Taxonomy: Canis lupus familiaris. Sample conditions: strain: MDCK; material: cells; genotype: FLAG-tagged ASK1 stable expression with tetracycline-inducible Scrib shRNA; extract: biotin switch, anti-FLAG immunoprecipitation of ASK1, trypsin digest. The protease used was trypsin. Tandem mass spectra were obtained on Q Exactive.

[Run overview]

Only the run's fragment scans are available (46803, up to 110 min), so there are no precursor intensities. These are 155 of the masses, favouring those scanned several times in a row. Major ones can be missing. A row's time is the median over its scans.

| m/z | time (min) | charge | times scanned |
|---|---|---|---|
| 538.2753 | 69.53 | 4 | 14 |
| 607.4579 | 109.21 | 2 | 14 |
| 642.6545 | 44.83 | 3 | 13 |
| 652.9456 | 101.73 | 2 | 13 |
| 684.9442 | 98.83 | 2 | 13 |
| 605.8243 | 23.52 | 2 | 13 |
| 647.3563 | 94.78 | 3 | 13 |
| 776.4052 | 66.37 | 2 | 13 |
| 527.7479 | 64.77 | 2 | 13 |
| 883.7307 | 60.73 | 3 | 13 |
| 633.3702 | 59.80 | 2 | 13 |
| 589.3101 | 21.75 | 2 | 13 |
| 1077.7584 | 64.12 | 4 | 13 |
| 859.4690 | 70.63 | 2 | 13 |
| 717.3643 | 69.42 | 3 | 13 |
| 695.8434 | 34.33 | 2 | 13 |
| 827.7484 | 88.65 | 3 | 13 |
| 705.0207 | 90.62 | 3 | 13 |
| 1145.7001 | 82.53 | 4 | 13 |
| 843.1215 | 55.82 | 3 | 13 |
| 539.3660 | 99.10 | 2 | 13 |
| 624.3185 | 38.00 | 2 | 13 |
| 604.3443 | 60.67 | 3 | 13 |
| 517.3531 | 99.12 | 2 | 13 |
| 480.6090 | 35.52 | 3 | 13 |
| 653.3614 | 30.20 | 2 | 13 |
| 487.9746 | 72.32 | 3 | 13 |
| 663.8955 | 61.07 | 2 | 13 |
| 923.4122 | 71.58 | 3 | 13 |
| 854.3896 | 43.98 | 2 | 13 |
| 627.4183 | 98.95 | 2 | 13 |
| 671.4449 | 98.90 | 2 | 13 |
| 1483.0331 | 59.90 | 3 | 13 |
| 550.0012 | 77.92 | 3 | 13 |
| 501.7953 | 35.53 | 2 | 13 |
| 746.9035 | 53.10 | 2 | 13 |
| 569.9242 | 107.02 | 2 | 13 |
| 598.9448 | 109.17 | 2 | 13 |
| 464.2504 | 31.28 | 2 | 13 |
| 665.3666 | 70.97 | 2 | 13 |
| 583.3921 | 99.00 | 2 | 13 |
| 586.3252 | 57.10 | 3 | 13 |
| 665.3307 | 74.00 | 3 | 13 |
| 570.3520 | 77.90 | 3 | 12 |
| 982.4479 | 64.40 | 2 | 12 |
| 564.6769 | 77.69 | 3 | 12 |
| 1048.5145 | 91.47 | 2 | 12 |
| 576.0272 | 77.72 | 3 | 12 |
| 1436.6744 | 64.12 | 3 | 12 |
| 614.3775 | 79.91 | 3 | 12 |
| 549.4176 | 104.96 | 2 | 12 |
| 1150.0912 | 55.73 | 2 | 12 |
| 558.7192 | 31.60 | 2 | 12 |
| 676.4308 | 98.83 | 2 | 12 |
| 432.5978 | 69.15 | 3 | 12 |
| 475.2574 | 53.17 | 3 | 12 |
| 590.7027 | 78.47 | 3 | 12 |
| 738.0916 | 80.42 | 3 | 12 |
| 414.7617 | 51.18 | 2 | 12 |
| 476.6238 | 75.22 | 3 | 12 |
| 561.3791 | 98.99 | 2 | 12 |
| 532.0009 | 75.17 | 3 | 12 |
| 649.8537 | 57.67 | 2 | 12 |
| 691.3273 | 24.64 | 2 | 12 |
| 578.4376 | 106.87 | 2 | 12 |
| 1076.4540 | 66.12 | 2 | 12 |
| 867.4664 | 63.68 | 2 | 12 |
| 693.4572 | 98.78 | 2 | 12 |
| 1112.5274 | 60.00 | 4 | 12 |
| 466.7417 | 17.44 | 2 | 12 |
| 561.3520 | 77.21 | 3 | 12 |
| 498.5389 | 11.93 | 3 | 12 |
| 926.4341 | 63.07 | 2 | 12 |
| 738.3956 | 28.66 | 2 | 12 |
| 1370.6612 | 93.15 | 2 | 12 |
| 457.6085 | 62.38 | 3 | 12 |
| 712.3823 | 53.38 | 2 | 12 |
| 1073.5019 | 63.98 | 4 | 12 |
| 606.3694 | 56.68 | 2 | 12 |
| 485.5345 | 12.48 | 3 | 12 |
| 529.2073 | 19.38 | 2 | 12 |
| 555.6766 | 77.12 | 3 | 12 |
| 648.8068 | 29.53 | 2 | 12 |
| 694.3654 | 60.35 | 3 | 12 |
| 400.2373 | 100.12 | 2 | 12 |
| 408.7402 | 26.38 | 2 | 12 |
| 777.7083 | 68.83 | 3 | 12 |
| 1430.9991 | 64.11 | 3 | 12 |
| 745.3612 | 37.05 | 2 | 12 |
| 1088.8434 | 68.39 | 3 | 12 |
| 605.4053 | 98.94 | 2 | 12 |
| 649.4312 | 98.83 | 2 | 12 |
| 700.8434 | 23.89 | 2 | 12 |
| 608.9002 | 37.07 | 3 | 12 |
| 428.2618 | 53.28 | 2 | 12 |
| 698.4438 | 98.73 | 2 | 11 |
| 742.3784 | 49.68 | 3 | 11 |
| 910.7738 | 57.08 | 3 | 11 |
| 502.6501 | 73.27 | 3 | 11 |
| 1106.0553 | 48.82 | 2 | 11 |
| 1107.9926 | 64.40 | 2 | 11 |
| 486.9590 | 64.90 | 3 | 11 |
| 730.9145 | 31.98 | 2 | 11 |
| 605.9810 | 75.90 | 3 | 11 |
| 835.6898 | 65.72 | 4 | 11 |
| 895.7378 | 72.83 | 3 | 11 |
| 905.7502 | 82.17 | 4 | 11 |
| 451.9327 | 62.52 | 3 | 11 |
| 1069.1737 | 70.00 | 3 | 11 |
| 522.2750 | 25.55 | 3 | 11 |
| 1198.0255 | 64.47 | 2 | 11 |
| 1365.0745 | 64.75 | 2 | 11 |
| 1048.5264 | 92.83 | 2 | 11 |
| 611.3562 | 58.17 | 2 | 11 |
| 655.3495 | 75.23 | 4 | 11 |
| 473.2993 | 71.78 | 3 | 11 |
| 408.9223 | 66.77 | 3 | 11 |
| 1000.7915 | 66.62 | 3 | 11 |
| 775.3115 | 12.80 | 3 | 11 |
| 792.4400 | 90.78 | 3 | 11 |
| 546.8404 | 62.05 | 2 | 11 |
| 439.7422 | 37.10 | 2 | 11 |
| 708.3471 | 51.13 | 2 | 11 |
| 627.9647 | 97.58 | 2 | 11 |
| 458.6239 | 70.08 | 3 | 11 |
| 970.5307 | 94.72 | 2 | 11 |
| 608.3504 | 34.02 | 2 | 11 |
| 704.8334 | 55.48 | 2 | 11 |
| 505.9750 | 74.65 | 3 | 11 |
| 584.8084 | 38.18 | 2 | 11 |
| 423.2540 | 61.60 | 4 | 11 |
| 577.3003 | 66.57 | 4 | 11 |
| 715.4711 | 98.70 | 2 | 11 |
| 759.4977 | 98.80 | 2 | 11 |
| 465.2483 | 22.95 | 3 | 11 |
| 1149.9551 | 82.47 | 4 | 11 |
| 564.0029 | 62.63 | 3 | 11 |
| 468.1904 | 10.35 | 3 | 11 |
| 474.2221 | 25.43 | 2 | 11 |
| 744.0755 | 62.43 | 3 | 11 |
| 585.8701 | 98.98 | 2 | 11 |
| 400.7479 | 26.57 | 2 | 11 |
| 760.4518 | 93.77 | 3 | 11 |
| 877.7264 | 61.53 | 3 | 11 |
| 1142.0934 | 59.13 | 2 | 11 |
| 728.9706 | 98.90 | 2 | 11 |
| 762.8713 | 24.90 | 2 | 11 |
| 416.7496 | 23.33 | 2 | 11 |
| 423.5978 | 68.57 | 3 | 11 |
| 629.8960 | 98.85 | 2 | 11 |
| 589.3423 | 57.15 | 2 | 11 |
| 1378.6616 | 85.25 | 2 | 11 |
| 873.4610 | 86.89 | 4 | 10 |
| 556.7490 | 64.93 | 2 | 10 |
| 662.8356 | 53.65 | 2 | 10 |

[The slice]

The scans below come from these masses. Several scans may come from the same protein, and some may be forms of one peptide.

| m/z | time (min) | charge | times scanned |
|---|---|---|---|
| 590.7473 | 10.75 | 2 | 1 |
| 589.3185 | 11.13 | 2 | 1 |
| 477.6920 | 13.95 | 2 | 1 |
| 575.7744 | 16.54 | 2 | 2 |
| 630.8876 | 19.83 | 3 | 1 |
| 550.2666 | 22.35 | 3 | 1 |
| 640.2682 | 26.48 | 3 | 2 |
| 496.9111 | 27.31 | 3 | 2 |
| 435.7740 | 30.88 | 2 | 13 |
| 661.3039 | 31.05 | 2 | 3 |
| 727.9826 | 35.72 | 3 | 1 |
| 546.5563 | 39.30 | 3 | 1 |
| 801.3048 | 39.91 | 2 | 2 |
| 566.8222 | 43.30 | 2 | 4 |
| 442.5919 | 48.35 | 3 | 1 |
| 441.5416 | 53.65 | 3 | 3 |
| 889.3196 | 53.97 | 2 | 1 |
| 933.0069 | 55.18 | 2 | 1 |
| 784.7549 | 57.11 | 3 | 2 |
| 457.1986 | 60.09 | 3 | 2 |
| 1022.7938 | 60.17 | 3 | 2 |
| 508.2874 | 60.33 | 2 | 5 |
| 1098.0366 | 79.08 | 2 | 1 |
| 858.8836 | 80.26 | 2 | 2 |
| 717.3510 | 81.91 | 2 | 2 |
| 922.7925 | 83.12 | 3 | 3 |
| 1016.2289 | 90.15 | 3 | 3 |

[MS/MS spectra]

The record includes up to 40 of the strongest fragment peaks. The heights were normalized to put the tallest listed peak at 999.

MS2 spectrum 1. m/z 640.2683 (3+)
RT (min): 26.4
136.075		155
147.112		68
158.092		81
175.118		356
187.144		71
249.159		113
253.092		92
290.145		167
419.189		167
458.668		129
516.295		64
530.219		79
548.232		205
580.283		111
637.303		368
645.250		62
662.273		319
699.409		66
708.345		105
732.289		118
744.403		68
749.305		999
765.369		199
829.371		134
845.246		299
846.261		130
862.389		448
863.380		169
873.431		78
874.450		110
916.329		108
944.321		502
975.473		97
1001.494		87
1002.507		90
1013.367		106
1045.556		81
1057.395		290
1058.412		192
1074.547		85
Peptide call: C[+45.9877]GQEEHDVLLSNEEDR (probable)
Peak labels: 175.12 = y1 +R, 290.15 = y2 +D, 419.19 = y3 +E, 548.23 = y4 +E, 662.27 = y5 +N, 749.31 = y6 +S, 862.39 = y7 +L, 975.47 = y8 +L, 1074.55 = y9 +V, 845.25 = b7, 944.32 = b8 +V, 158.09 = y1-17, 530.22 = y4-18, 645.25 = y5-17, 916.33 = a8, 253.09 = HD internal

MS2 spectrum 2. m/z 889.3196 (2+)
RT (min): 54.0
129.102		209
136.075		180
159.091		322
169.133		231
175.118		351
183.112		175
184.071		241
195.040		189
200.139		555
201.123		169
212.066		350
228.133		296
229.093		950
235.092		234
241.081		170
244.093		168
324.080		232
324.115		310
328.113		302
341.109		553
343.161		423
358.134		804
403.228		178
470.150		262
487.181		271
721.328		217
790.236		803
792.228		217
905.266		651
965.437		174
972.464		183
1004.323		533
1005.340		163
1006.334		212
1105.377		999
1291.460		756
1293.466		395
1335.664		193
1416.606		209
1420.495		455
Peptide call: NNEEWTVDSC[+45.9877]TEC[+45.9877]R (probable)
Peak labels: 175.12 = y1 +R, 324.12 = y2 +C[+45.9877], 790.24 = y6, 905.27 = y7 +D, 1004.32 = y8 +V, 1105.38 = y9 +T, 1291.46 = y10 +W, 1420.50 = y11 +E, 229.09 = b2 +NN, 358.13 = b3 +E, 487.18 = b4 +E, 212.07 = b2-17, 341.11 = b3-17, 470.15 = b4-17, 183.11 = TV-18 internal, 201.12 = TV internal, 244.09 = NE internal, 159.09 = immonium W

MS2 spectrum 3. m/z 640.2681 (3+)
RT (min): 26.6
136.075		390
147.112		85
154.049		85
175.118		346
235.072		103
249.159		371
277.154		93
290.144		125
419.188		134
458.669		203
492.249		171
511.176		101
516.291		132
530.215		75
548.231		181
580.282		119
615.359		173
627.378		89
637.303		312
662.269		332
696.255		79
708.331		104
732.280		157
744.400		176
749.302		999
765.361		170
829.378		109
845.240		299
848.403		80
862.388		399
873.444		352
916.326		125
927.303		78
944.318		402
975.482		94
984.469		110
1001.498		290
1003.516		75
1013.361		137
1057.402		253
Same precursor as scan 1 and at about the same time. The peaks in common include scan 1's y1, y2, y3, y4, y5, y6, y7 and y8.
Peptide call: C[+45.9877]GQEEHDVLLSNEEDR (probable)
Peak labels: 175.12 = y1 +R, 290.14 = y2 +D, 419.19 = y3 +E, 548.23 = y4 +E, 662.27 = y5 +N, 749.30 = y6 +S, 862.39 = y7 +L, 975.48 = y8 +L, 845.24 = b7, 944.32 = b8 +V, 1057.40 = b9 +L, 530.22 = y4-18, 732.28 = y6-17, 927.30 = b8-17, 916.33 = a8, 511.18 = EEHD internal

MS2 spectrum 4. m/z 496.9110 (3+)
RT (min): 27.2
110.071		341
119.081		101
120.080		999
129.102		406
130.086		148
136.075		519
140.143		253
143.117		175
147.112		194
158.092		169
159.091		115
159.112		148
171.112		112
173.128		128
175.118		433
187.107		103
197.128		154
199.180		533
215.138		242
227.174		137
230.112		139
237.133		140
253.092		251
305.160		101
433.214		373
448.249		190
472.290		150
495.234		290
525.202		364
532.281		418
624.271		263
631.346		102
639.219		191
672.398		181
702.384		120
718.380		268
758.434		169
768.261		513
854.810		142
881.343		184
Peptide call: DHSGQVFSVVSNGR (secure)
Peak labels: 175.12 = y1 +R, 433.21 = y4 +SNG, 532.28 = y5 +V, 631.35 = y6 +V, 718.38 = y7 +S, 253.09 = b2 +DH, 525.20 = b5 +SGQ, 624.27 = b6 +V, 158.09 = y1-17, 110.07 = immonium H, 120.08 = immonium F

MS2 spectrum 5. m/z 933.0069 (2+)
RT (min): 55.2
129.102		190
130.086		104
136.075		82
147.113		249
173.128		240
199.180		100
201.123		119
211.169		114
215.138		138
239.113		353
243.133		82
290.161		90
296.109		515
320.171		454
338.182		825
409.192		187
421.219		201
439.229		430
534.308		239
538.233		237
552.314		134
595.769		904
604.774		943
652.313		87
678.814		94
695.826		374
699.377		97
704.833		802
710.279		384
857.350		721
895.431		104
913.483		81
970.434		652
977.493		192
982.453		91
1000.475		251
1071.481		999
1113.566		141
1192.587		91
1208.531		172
Peptide call: unidentified

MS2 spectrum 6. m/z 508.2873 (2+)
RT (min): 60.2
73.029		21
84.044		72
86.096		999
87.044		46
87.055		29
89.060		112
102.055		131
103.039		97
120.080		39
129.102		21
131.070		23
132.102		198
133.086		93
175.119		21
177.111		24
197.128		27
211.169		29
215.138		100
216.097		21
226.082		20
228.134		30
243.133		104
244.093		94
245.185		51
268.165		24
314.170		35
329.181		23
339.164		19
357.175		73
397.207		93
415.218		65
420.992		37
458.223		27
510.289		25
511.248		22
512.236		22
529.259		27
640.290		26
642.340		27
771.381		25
Peptide call: LEATINELI (secure)
Peak labels: 132.10 = y1 +I, 245.19 = y2 +L, 243.13 = b2 +LE, 314.17 = b3 +A, 415.22 = b4 +T, 642.34 = b6 +IN, 771.38 = b7 +E, 397.21 = b4-18, 510.29 = b5-18, 215.14 = a2, 216.10 = NE-28 internal, 226.08 = NE-18 internal, 228.13 = IN internal, 244.09 = NE internal, 329.18 = TIN internal, 339.16 = INE-18 internal, 357.18 = INE internal, 458.22 = TINE internal, 84.04 = immonium E-18, 86.10 = immonium L/I, 87.06 = immonium N, 102.06 = immonium E

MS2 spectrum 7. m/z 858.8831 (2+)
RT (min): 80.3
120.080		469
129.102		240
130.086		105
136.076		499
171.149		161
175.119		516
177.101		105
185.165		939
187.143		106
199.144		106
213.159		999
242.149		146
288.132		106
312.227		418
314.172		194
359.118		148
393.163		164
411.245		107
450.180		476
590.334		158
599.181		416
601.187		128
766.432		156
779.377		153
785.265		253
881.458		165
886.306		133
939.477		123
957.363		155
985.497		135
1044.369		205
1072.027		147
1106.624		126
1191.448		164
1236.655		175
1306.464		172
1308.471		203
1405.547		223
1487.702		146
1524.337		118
Peptide call: LVVVDFSATWC[+45.9877]GPC[+45.9877]K (probable)
Peak labels: 393.16 = y3 +PC[+45.9877]K, 450.18 = y4 +G, 599.18 = y5 +C[+45.9877], 785.27 = y6 +W, 886.31 = y7 +T, 957.36 = y8 +A, 1044.37 = y9 +S, 1191.45 = y10 +F, 1306.46 = y11 +D, 1405.55 = y12 +V, 213.16 = b2 +LV, 312.23 = b3 +V, 129.10 = y1-18, 130.09 = y1-17, 185.17 = a2, 171.15 = VV-28 internal, 199.14 = VV internal, 288.13 = TW internal, 314.17 = VVD internal, 120.08 = immonium F

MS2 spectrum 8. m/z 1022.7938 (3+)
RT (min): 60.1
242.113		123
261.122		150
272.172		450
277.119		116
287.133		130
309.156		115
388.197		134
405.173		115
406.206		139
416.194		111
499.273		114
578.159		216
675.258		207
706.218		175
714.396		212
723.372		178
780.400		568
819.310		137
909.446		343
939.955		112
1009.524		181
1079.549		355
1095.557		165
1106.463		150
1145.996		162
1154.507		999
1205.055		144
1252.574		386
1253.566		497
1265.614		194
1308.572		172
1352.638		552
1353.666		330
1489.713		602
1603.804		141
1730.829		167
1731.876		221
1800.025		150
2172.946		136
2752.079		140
Peptide call: SAAGFEPVPEC[+45.9877]SDGAIHSWAVEGPQPEPR (probable)
Peak labels: 272.17 = y2 +PR, 723.37 = y6, 780.40 = y7 +G, 909.45 = y8 +E, 1079.55 = y10 +AV, 1265.61 = y11 +W, 1352.64 = y12 +S, 1489.71 = y13 +H, 1730.83 = y16 +GAI, 1154.51 = y21(2+), 1252.57 = y23(2+) +PV, 287.13 = b4, 1146.00 = y21-17(2+), 1308.57 = y24-17(2+), 416.19 = b5-18, 277.12 = FE internal, 405.17 = AGFE internal, 578.16 = PEC[+45.9877]SD internal

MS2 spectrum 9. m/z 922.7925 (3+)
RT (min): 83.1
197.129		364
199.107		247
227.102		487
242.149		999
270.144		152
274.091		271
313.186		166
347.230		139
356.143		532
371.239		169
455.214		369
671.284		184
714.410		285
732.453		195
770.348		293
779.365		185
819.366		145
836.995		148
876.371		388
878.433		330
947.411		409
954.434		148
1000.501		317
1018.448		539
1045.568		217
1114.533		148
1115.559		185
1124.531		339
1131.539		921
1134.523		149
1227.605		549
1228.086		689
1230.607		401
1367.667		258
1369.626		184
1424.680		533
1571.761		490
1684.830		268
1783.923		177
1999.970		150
Peptide call: AAVAPEEVSEVIFGHVLAAGC[+45.9877]GQNPVR (probable)
Peak labels: 371.24 = y3 +PVR, 819.37 = y7, 876.37 = y8 +G, 947.41 = y9 +A, 1018.45 = y10 +A, 1131.54 = y11 +L, 1230.61 = y12 +V, 1367.67 = y13 +H, 1424.68 = y14 +G, 1571.76 = y15 +F, 1684.83 = y16 +I, 1783.92 = y17 +V, 1999.97 = y19 +SE, 1000.50 = y19(2+), 1114.53 = y21(2+) +EV, 1227.61 = y23(2+) +PE, 242.15 = b3 +AAV, 313.19 = b4 +A, 197.13 = PV internal, 199.11 = PE-28 internal, 227.10 = PE internal, 356.14 = PEE internal, 455.21 = PEEV internal, 671.28 = PEEVSE internal

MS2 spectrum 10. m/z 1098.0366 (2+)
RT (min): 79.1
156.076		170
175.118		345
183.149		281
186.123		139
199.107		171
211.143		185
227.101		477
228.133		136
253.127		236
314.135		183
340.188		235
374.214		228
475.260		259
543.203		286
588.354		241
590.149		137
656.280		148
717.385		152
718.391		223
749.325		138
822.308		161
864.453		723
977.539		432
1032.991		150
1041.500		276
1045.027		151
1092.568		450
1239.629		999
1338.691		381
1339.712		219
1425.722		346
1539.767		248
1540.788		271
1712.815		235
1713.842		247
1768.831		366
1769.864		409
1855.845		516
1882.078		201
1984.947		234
Peptide call: LPESGGDNSVFDIFELTGAAR (secure)
Peak labels: 175.12 = y1 +R, 374.21 = y4 +GAA, 475.26 = y5 +T, 588.35 = y6 +L, 717.39 = y7 +E, 864.45 = y8 +F, 977.54 = y9 +I, 1092.57 = y10 +D, 1239.63 = y11 +F, 1338.69 = y12 +V, 1425.72 = y13 +S, 1539.77 = y14 +N, 1768.83 = y17 +GGD, 1855.85 = y18 +S, 1984.95 = y19 +E, 1041.50 = y20(2+) +P, 211.14 = b2 +LP, 340.19 = b3 +E, 656.28 = b7, 1032.99 = y20-17(2+), 183.15 = a2, 199.11 = PE-28 internal, 227.10 = PE internal, 314.14 = PES internal, 543.20 = PESGGD internal

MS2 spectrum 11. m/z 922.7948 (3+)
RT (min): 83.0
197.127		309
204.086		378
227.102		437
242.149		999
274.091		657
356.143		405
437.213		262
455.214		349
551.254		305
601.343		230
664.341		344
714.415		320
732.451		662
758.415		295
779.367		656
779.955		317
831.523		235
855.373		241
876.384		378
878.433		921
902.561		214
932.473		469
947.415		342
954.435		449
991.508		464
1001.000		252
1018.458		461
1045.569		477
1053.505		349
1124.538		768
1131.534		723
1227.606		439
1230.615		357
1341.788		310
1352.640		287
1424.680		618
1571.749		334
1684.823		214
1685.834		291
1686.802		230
Same precursor as scan 9 and at about the same time. The peaks in common include that scan's y9, y10, y11, y12, y14, y15, y16 and y23(2+).
Peptide call: AAVAPEEVSEVIFGHVLAAGC[+45.9877]GQNPVR (probable)
Peak labels: 876.38 = y8, 947.42 = y9 +A, 1018.46 = y10 +A, 1131.53 = y11 +L, 1230.62 = y12 +V, 1424.68 = y14 +GH, 1571.75 = y15 +F, 1684.82 = y16 +I, 1227.61 = y23(2+), 242.15 = b3 +AAV, 991.51 = y19-18(2+), 356.14 = PEE internal, 455.21 = PEEV internal, 1685.83 = y16 iso1

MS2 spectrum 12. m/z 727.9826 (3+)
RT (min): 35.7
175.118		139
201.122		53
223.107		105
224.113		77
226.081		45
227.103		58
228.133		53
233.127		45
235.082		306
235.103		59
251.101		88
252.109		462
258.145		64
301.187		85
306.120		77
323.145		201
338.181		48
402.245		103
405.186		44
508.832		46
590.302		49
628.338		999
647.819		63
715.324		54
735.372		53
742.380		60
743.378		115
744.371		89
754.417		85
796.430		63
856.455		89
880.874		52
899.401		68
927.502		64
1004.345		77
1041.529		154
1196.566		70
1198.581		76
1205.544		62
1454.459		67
Peptide call: NHAVVC[+45.9877]QGC[+45.9877]HNAIDPEVQR (probable)
Peak labels: 175.12 = y1 +R, 402.25 = y3 +VQ, 628.34 = y5 +PE, 743.38 = y6 +D, 856.46 = y7 +I, 927.50 = y8 +A, 1041.53 = y9 +N, 880.87 = y15(2+), 252.11 = b2 +NH, 323.15 = b3 +A, 1004.35 = b9, 235.08 = b2-17, 306.12 = b3-17, 405.19 = b4-17, 224.11 = a2, 227.10 = PE internal, 228.13 = VQ internal

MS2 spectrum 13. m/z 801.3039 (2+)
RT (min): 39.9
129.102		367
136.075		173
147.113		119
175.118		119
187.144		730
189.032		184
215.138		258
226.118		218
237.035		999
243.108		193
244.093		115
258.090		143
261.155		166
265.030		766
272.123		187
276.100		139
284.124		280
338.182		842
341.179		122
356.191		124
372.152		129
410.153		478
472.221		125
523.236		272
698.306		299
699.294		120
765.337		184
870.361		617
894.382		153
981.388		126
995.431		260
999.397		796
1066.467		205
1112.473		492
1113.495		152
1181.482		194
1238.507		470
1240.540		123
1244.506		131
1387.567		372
Peptide call: DC[+45.9877]VGDATENQIC[+45.9877]NK (probable)
Peak labels: 147.11 = y1 +K, 261.16 = y2 +N, 410.15 = y3 +C[+45.9877], 523.24 = y4 +I, 765.34 = y6 +NQ, 894.38 = y7 +E, 995.43 = y8 +T, 1066.47 = y9 +A, 1181.48 = y10 +D, 1238.51 = y11 +G, 265.03 = b2 +DC[+45.9877], 129.10 = y1-18, 237.04 = a2, 244.09 = GDA internal, 272.12 = VGD internal, 356.19 = NQI internal, 372.15 = ENQ internal

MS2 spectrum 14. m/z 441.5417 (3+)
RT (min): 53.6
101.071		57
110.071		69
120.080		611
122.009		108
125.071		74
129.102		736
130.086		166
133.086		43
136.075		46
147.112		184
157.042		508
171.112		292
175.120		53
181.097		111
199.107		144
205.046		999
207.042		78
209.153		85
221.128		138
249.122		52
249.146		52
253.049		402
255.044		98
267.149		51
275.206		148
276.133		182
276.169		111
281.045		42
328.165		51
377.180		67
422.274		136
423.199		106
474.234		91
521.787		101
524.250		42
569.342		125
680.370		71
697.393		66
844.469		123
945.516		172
Peptide call: C[+45.9877]MPTFQFFKK (probable)
Peak labels: 147.11 = y1 +K, 275.21 = y2 +K, 422.27 = y3 +F, 569.34 = y4 +F, 844.47 = y6 +FQ, 945.52 = y7 +T, 521.79 = y8(2+) +P, 281.05 = b2 +C[+45.9877]M, 129.10 = y1-18, 130.09 = y1-17, 680.37 = y5-17, 122.01 = a1, 253.05 = a2, 377.18 = TFQ internal, 423.20 = FQF internal, 474.23 = PTFQ internal, 524.25 = TFQF internal, 101.07 = immonium Q, 120.08 = immonium F

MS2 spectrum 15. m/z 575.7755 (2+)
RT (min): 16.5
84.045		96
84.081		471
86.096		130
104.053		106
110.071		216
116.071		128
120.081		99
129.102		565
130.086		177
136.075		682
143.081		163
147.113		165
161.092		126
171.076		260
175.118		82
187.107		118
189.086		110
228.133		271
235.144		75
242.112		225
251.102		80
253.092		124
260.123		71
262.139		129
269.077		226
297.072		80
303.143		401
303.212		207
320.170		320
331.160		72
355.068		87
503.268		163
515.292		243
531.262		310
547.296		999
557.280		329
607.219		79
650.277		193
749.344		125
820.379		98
Peptide call: STAAAVGAMEDK (secure)
Peak labels: 147.11 = y1 +K, 262.14 = y2 +D, 650.28 = y6, 749.34 = y7 +V, 820.38 = y8 +A, 189.09 = b2 +ST, 260.12 = b3 +A, 331.16 = b4 +A, 129.10 = y1-18, 130.09 = y1-17, 171.08 = b2-18, 242.11 = b3-18, 161.09 = a2, 228.13 = AVG internal, 84.05 = immonium E-18, 84.08 = immonium K-17, 104.05 = immonium M

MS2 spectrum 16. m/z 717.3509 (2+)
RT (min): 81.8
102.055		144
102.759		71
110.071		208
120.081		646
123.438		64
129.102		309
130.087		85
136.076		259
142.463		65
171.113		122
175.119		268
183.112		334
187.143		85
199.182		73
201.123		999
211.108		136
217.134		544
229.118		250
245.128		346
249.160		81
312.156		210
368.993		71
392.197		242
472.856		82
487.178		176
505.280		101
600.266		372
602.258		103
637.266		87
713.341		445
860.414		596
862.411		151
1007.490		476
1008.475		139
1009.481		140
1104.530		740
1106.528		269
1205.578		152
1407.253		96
Peptide call: EVTPFFIIYC[+45.9877]R (probable)
Peak labels: 175.12 = y1 +R, 487.18 = y3 +YC[+45.9877], 600.27 = y4 +I, 713.34 = y5 +I, 860.41 = y6 +F, 1007.49 = y7 +F, 1104.53 = y8 +P, 1205.58 = y9 +T, 229.12 = b2 +EV, 211.11 = b2-18, 312.16 = b3-18, 102.06 = a1, 201.12 = a2, 217.13 = PF-28 internal, 245.13 = PF internal, 392.20 = PFF internal, 505.28 = PFFI internal, 120.08 = immonium F, 136.08 = immonium Y

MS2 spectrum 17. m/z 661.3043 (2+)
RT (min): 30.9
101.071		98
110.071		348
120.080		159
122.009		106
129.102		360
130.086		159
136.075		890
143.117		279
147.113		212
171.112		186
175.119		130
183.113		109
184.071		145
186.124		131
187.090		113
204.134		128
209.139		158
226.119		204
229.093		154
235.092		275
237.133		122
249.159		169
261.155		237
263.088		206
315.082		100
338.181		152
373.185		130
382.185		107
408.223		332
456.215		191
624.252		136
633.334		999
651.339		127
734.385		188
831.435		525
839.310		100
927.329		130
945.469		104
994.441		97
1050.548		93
Peptide call: LC[+45.9877]NNPTPQFGGK (probable)
Peak labels: 147.11 = y1 +K, 204.13 = y2 +G, 261.16 = y3 +G, 408.22 = y4 +F, 633.33 = y6 +PQ, 734.39 = y7 +T, 831.44 = y8 +P, 945.47 = y9 +N, 263.09 = b2 +LC[+45.9877], 129.10 = y1-18, 130.09 = y1-17, 186.12 = y2-18, 235.09 = a2, 226.12 = PQ internal, 229.09 = NN internal, 373.19 = PQF internal, 101.07 = immonium Q, 120.08 = immonium F

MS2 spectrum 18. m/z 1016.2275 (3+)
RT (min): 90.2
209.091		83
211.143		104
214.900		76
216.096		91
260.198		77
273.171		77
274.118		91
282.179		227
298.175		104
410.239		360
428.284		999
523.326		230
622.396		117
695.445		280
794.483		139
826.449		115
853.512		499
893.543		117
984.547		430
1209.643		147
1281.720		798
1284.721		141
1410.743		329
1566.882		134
Peptide call: GLTPLAQIVSWSQVGVEPSIMGTGPIPAIK (probable)
Peak labels: 260.20 = y2 +IK, 428.28 = y4 +PA, 695.45 = y7 +GPI, 853.51 = y9 +GT, 984.55 = y10 +M, 1281.72 = y13 +PSI, 1410.74 = y14 +E, 1566.88 = y16 +GV, 794.48 = b8, 893.54 = b9 +V, 211.14 = PL internal, 216.10 = SQ internal, 274.12 = SW internal, 282.18 = PLA internal, 298.18 = PSI internal, 410.24 = PLAQ internal, 523.33 = PLAQI internal

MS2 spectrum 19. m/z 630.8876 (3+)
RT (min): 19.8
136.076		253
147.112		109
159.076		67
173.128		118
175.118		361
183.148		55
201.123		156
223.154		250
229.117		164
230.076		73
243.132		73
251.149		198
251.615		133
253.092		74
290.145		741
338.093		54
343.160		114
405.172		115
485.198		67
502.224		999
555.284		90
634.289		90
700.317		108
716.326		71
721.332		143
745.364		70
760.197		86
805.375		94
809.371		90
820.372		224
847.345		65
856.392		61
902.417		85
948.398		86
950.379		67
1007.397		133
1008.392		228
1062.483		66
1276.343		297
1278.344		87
Peptide call: GDAC[+45.9877]DHDDDNDGIPDDR (probable)
Peak labels: 175.12 = y1 +R, 290.15 = y2 +D, 405.17 = y3 +D, 502.22 = y4 +P, 251.62 = y4(2+), 760.20 = b7, 1276.34 = b12, 485.20 = y4-17, 230.08 = DN internal, 253.09 = DH internal

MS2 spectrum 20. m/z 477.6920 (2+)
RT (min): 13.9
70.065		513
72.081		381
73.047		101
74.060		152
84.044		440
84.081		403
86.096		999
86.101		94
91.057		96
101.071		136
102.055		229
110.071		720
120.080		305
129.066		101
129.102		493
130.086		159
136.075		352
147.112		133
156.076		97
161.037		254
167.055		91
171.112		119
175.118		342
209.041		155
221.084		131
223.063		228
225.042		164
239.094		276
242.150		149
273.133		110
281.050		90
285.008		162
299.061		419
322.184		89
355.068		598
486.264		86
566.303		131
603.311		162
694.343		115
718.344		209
Peptide call: SC[+45.9877]DSLNNR (probable)
Peak labels: 175.12 = y1 +R, 603.31 = y5, 718.34 = y6 +D, 209.04 = a2, 86.10 = immonium L/I

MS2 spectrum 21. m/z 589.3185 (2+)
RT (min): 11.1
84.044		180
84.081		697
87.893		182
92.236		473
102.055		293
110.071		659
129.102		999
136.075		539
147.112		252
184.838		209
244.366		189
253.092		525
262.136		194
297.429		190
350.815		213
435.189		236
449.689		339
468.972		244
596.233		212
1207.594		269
Peptide call: unknown

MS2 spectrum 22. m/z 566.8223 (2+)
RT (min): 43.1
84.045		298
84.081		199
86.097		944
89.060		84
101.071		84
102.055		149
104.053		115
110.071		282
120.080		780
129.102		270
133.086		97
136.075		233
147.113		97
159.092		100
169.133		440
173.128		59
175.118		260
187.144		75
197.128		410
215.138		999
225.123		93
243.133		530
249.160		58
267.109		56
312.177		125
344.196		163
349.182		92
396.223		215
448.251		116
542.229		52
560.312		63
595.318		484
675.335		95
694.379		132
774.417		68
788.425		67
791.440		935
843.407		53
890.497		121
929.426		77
Peptide call: EIVPVFVSSR (secure)
Peak labels: 175.12 = y1 +R, 349.18 = y3 +SS, 448.25 = y4 +V, 595.32 = y5 +F, 694.38 = y6 +V, 791.44 = y7 +P, 396.22 = y7(2+), 243.13 = b2 +EI, 774.42 = y7-17, 225.12 = b2-18, 102.06 = a1, 215.14 = a2, 169.13 = VP-28 internal, 197.13 = VP internal, 344.20 = PVF internal, 84.05 = immonium E-18, 86.10 = immonium L/I, 120.08 = immonium F

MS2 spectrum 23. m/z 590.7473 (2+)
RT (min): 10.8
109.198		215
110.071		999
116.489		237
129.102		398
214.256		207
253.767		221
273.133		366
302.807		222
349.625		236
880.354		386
Peptide call: HYC[+45.9877]DSEKPR (uncertain)
Peak labels: 880.35 = y7, 273.13 = a2, 110.07 = immonium H

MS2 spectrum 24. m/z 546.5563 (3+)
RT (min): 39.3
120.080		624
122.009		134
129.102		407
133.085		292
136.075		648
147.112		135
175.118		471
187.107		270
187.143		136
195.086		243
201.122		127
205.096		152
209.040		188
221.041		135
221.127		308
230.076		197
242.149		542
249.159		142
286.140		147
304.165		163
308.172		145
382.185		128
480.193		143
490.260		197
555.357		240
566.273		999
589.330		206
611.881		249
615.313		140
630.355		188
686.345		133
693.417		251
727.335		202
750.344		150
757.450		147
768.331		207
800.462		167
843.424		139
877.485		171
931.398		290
Peptide call: C[+45.9877]SYLGHYSDPMYR (probable)
Peak labels: 175.12 = y1 +R, 566.27 = y4 +PMY, 768.33 = y6 +SD, 931.40 = y7 +Y, 122.01 = a1, 209.04 = a2, 308.17 = LGH internal, 136.08 = immonium Y

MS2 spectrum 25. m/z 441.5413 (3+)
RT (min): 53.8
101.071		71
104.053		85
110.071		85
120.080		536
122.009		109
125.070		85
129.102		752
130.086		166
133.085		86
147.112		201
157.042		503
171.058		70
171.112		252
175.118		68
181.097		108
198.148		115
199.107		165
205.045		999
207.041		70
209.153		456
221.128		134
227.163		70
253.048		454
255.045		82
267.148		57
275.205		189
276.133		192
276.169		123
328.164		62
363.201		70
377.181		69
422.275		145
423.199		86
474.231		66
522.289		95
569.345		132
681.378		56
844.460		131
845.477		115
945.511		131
Same precursor as scan 14 and at about the same time. Shared peaks include scan 14's y1, y2, y3, y4, y6 and y7.
Peptide call: C[+45.9877]MPTFQFFKK (probable)
Peak labels: 147.11 = y1 +K, 275.21 = y2 +K, 422.28 = y3 +F, 569.35 = y4 +F, 844.46 = y6 +FQ, 945.51 = y7 +T, 129.10 = y1-18, 130.09 = y1-17, 122.01 = a1, 253.05 = a2, 377.18 = TFQ internal, 423.20 = FQF internal, 474.23 = PTFQ internal, 101.07 = immonium Q, 104.05 = immonium M, 120.08 = immonium F

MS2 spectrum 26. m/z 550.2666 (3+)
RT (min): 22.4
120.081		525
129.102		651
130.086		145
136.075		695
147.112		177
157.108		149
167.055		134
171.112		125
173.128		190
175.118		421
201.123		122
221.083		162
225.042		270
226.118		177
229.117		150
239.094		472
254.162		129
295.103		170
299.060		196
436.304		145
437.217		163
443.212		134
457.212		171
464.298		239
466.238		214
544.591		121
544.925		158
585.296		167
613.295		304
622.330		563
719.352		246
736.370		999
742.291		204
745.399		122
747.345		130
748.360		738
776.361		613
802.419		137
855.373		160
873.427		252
Peptide call: RPPLC[+45.9877]YHNGVQYR (probable)
Peak labels: 175.12 = y1 +R, 466.24 = y3 +QY, 622.33 = y5 +GV, 736.37 = y6 +N, 873.43 = y7 +H, 437.22 = y7(2+), 254.16 = b2 +RP, 464.30 = b4 +PL, 613.30 = b5 +C[+45.9877], 776.36 = b6 +Y, 457.21 = b7(2+) +H, 157.11 = y1-18, 719.35 = y6-17, 436.30 = a4, 585.30 = a5, 748.36 = a6, 544.59 = precursor-17(3+), 136.08 = immonium Y, 544.93 = precursor-17(3+) iso1

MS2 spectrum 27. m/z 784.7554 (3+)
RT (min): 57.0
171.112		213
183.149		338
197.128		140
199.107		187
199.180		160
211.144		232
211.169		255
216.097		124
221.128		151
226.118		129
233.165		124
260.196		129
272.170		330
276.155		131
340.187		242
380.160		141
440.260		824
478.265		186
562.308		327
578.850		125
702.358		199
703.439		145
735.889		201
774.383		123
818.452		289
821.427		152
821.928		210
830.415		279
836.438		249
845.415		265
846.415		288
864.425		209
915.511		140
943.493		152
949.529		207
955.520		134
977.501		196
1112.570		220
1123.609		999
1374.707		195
Peptide call: TPIGSFNGALATVPAHDLGSSVIK (probable)
Peak labels: 260.20 = y2 +IK, 703.44 = y7, 818.45 = y8 +D, 955.52 = y9 +H, 478.27 = y9(2+), 1123.61 = y11 +PA, 562.31 = y11(2+), 199.11 = b2 +TP, 774.38 = b8, 845.42 = b9 +A, 1112.57 = b12-18, 171.11 = a2, 846.42 = b9 iso1

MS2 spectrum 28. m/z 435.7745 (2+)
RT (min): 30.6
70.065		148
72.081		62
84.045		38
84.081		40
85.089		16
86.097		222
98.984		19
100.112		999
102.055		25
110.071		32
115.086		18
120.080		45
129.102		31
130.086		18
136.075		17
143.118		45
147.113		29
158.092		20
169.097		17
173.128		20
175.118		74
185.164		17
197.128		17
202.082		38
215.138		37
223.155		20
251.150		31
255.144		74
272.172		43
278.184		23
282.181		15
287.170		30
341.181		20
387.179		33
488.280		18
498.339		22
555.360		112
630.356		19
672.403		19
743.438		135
Peptide call: no peptide assigned

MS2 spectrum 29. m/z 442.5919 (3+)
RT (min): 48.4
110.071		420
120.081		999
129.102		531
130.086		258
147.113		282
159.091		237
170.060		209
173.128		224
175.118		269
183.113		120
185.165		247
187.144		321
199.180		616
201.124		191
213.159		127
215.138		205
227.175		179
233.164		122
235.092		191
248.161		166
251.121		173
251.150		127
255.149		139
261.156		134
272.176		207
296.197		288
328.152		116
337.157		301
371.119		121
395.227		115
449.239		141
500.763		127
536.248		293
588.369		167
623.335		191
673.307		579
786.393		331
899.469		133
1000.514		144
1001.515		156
Peptide call: ILVTLLHTMER (secure)
Peak labels: 175.12 = y1 +R, 536.25 = y4 +TME, 673.31 = y5 +H, 337.16 = y5(2+), 786.39 = y6 +L, 899.47 = y7 +L, 1000.51 = y8 +T, 500.76 = y8(2+), 227.18 = b2 +IL, 328.15 = y5-18(2+), 199.18 = a2, 110.07 = immonium H, 1001.52 = y8 iso1

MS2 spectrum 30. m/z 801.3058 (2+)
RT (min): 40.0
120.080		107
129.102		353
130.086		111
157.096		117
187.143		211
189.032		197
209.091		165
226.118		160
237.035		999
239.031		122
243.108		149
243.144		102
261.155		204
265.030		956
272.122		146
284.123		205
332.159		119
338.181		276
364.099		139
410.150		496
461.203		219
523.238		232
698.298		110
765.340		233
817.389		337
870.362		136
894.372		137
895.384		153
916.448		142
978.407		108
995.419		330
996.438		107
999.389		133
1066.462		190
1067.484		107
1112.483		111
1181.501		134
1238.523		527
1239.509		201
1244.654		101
The same precursor as scan 13 and at about the same time. Shared peaks include that scan's y3, y4, y6, y7, y8, y9, y10 and y11.
Peptide call: DC[+45.9877]VGDATENQIC[+45.9877]NK (probable)
Peak labels: 261.16 = y2 +NK, 410.15 = y3 +C[+45.9877], 523.24 = y4 +I, 765.34 = y6 +NQ, 894.37 = y7 +E, 995.42 = y8 +T, 1066.46 = y9 +A, 1181.50 = y10 +D, 1238.52 = y11 +G, 265.03 = b2 +DC[+45.9877], 364.10 = b3 +V, 129.10 = y1-18, 130.09 = y1-17, 243.14 = y2-18, 978.41 = y8-17, 237.04 = a2, 157.10 = VG internal, 243.11 = NQ internal, 272.12 = VGD internal

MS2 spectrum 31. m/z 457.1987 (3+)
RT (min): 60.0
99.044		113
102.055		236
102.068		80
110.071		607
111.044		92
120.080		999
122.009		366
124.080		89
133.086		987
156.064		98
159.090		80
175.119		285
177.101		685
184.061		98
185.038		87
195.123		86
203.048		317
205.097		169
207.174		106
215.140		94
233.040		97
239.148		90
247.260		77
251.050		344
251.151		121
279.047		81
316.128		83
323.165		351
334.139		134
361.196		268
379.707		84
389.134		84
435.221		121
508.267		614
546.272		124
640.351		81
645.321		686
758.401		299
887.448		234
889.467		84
Peptide call: C[+45.9877]EGFELHFWR (probable)
Peak labels: 175.12 = y1 +R, 361.20 = y2 +W, 508.27 = y3 +F, 645.32 = y4 +H, 323.17 = y4(2+), 758.40 = y5 +L, 379.71 = y5(2+), 887.45 = y6 +E, 546.27 = y8(2+) +GF, 279.05 = b2 +C[+45.9877]E, 435.22 = y6-18(2+), 122.01 = a1, 251.05 = a2, 177.10 = GF-28 internal, 205.10 = GF internal, 251.15 = LH internal, 316.13 = EGF-18 internal, 334.14 = EGF internal, 102.06 = immonium E, 110.07 = immonium H, 120.08 = immonium F, 159.09 = immonium W

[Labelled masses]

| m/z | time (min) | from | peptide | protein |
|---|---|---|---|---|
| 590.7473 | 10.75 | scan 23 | HYC[+45.9877]DSEKPR (uncertain) | TES, if the peptide is right |
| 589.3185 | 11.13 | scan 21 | unknown | - |
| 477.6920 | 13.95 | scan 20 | SC[+45.9877]DSLNNR | THBS1 |
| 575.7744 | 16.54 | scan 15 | STAAAVGAMEDK | TES |
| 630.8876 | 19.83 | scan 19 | GDAC[+45.9877]DHDDDNDGIPDDR | THBS1 |
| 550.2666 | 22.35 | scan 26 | RPPLC[+45.9877]YHNGVQYR | THBS1 |
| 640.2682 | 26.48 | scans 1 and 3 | C[+45.9877]GQEEHDVLLSNEEDR | TES |
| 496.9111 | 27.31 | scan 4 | DHSGQVFSVVSNGR | THBS1 |
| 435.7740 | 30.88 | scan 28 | unknown | - |
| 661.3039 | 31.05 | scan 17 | LC[+45.9877]NNPTPQFGGK | THBS1 |
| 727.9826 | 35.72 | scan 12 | NHAVVC[+45.9877]QGC[+45.9877]HNAIDPEVQR | TES |
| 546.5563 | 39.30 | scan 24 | C[+45.9877]SYLGHYSDPMYR | THBS1 |
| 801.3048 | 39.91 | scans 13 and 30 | DC[+45.9877]VGDATENQIC[+45.9877]NK | THBS1 |
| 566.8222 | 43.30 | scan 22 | EIVPVFVSSR | ACAT2 |
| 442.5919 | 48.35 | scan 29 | ILVTLLHTMER | ACAT2 |
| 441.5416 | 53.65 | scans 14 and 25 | C[+45.9877]MPTFQFFKK | Thioredoxin (A0A8C0N3X1) |
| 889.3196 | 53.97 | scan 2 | NNEEWTVDSC[+45.9877]TEC[+45.9877]R | THBS1 |
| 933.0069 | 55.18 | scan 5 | unknown | - |
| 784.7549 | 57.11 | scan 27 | TPIGSFNGALATVPAHDLGSSVIK | ACAT2 |
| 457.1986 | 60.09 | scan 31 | C[+45.9877]EGFELHFWR | TES |
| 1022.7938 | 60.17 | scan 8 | SAAGFEPVPEC[+45.9877]SDGAIHSWAVEGPQPEPR | DSG1 of Homo sapiens, a contaminant |
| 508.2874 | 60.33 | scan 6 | LEATINELI | Thioredoxin (A0A8C0N3X1) |
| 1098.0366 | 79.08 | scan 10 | LPESGGDNSVFDIFELTGAAR | THBS1 |
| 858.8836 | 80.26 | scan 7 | LVVVDFSATWC[+45.9877]GPC[+45.9877]K | Thioredoxin (A0A8C0N3X1) |
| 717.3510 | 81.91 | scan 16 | EVTPFFIIYC[+45.9877]R | DSG1 of Homo sapiens, a contaminant |
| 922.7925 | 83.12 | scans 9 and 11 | AAVAPEEVSEVIFGHVLAAGC[+45.9877]GQNPVR | ACAT2 |
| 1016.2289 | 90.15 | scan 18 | GLTPLAQIVSWSQVGVEPSIMGTGPIPAIK | ACAT2 |

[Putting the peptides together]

- Scans 1, 3, 12, 15 and 31: 4 peptides of Testin (TES, A0M8U6). These scans cover residues 29-38, 46-61, 214-225 and 356-374 of its 421 residues. Scan 23 may belong here too.
- Scans 2, 4, 10, 13, 17, 19, 20, 24, 26 and 30: 9 peptides of Thrombospondin-1 (THBS1, A0A8I3PPU8). These scans cover residues 309-329, 399-412, 602-628, 693-700, 806-831, 951-963 and 1179-1195 of its 1458 residues.
- Scans 6, 7, 14 and 25: 3 peptides of Thioredoxin (A0A8C0N3X1). These scans cover residues 262-276, 313-322 and 337-345 of its 345 residues.
- Scans 8 and 16: 2 peptides of Desmoglein-1 (DSG1, Q02413, Homo sapiens), a common contaminant. These scans cover residues 118-128 and 579-607 of its 1049 residues.
- Scans 9, 11, 18, 22, 27 and 29: 5 peptides of Acetyl-CoA acetyltransferase 2 (ACAT2, A0A8C0NFX7). These scans cover residues 16-39, 45-71, 201-210, 273-302 and 362-372 of its 397 residues.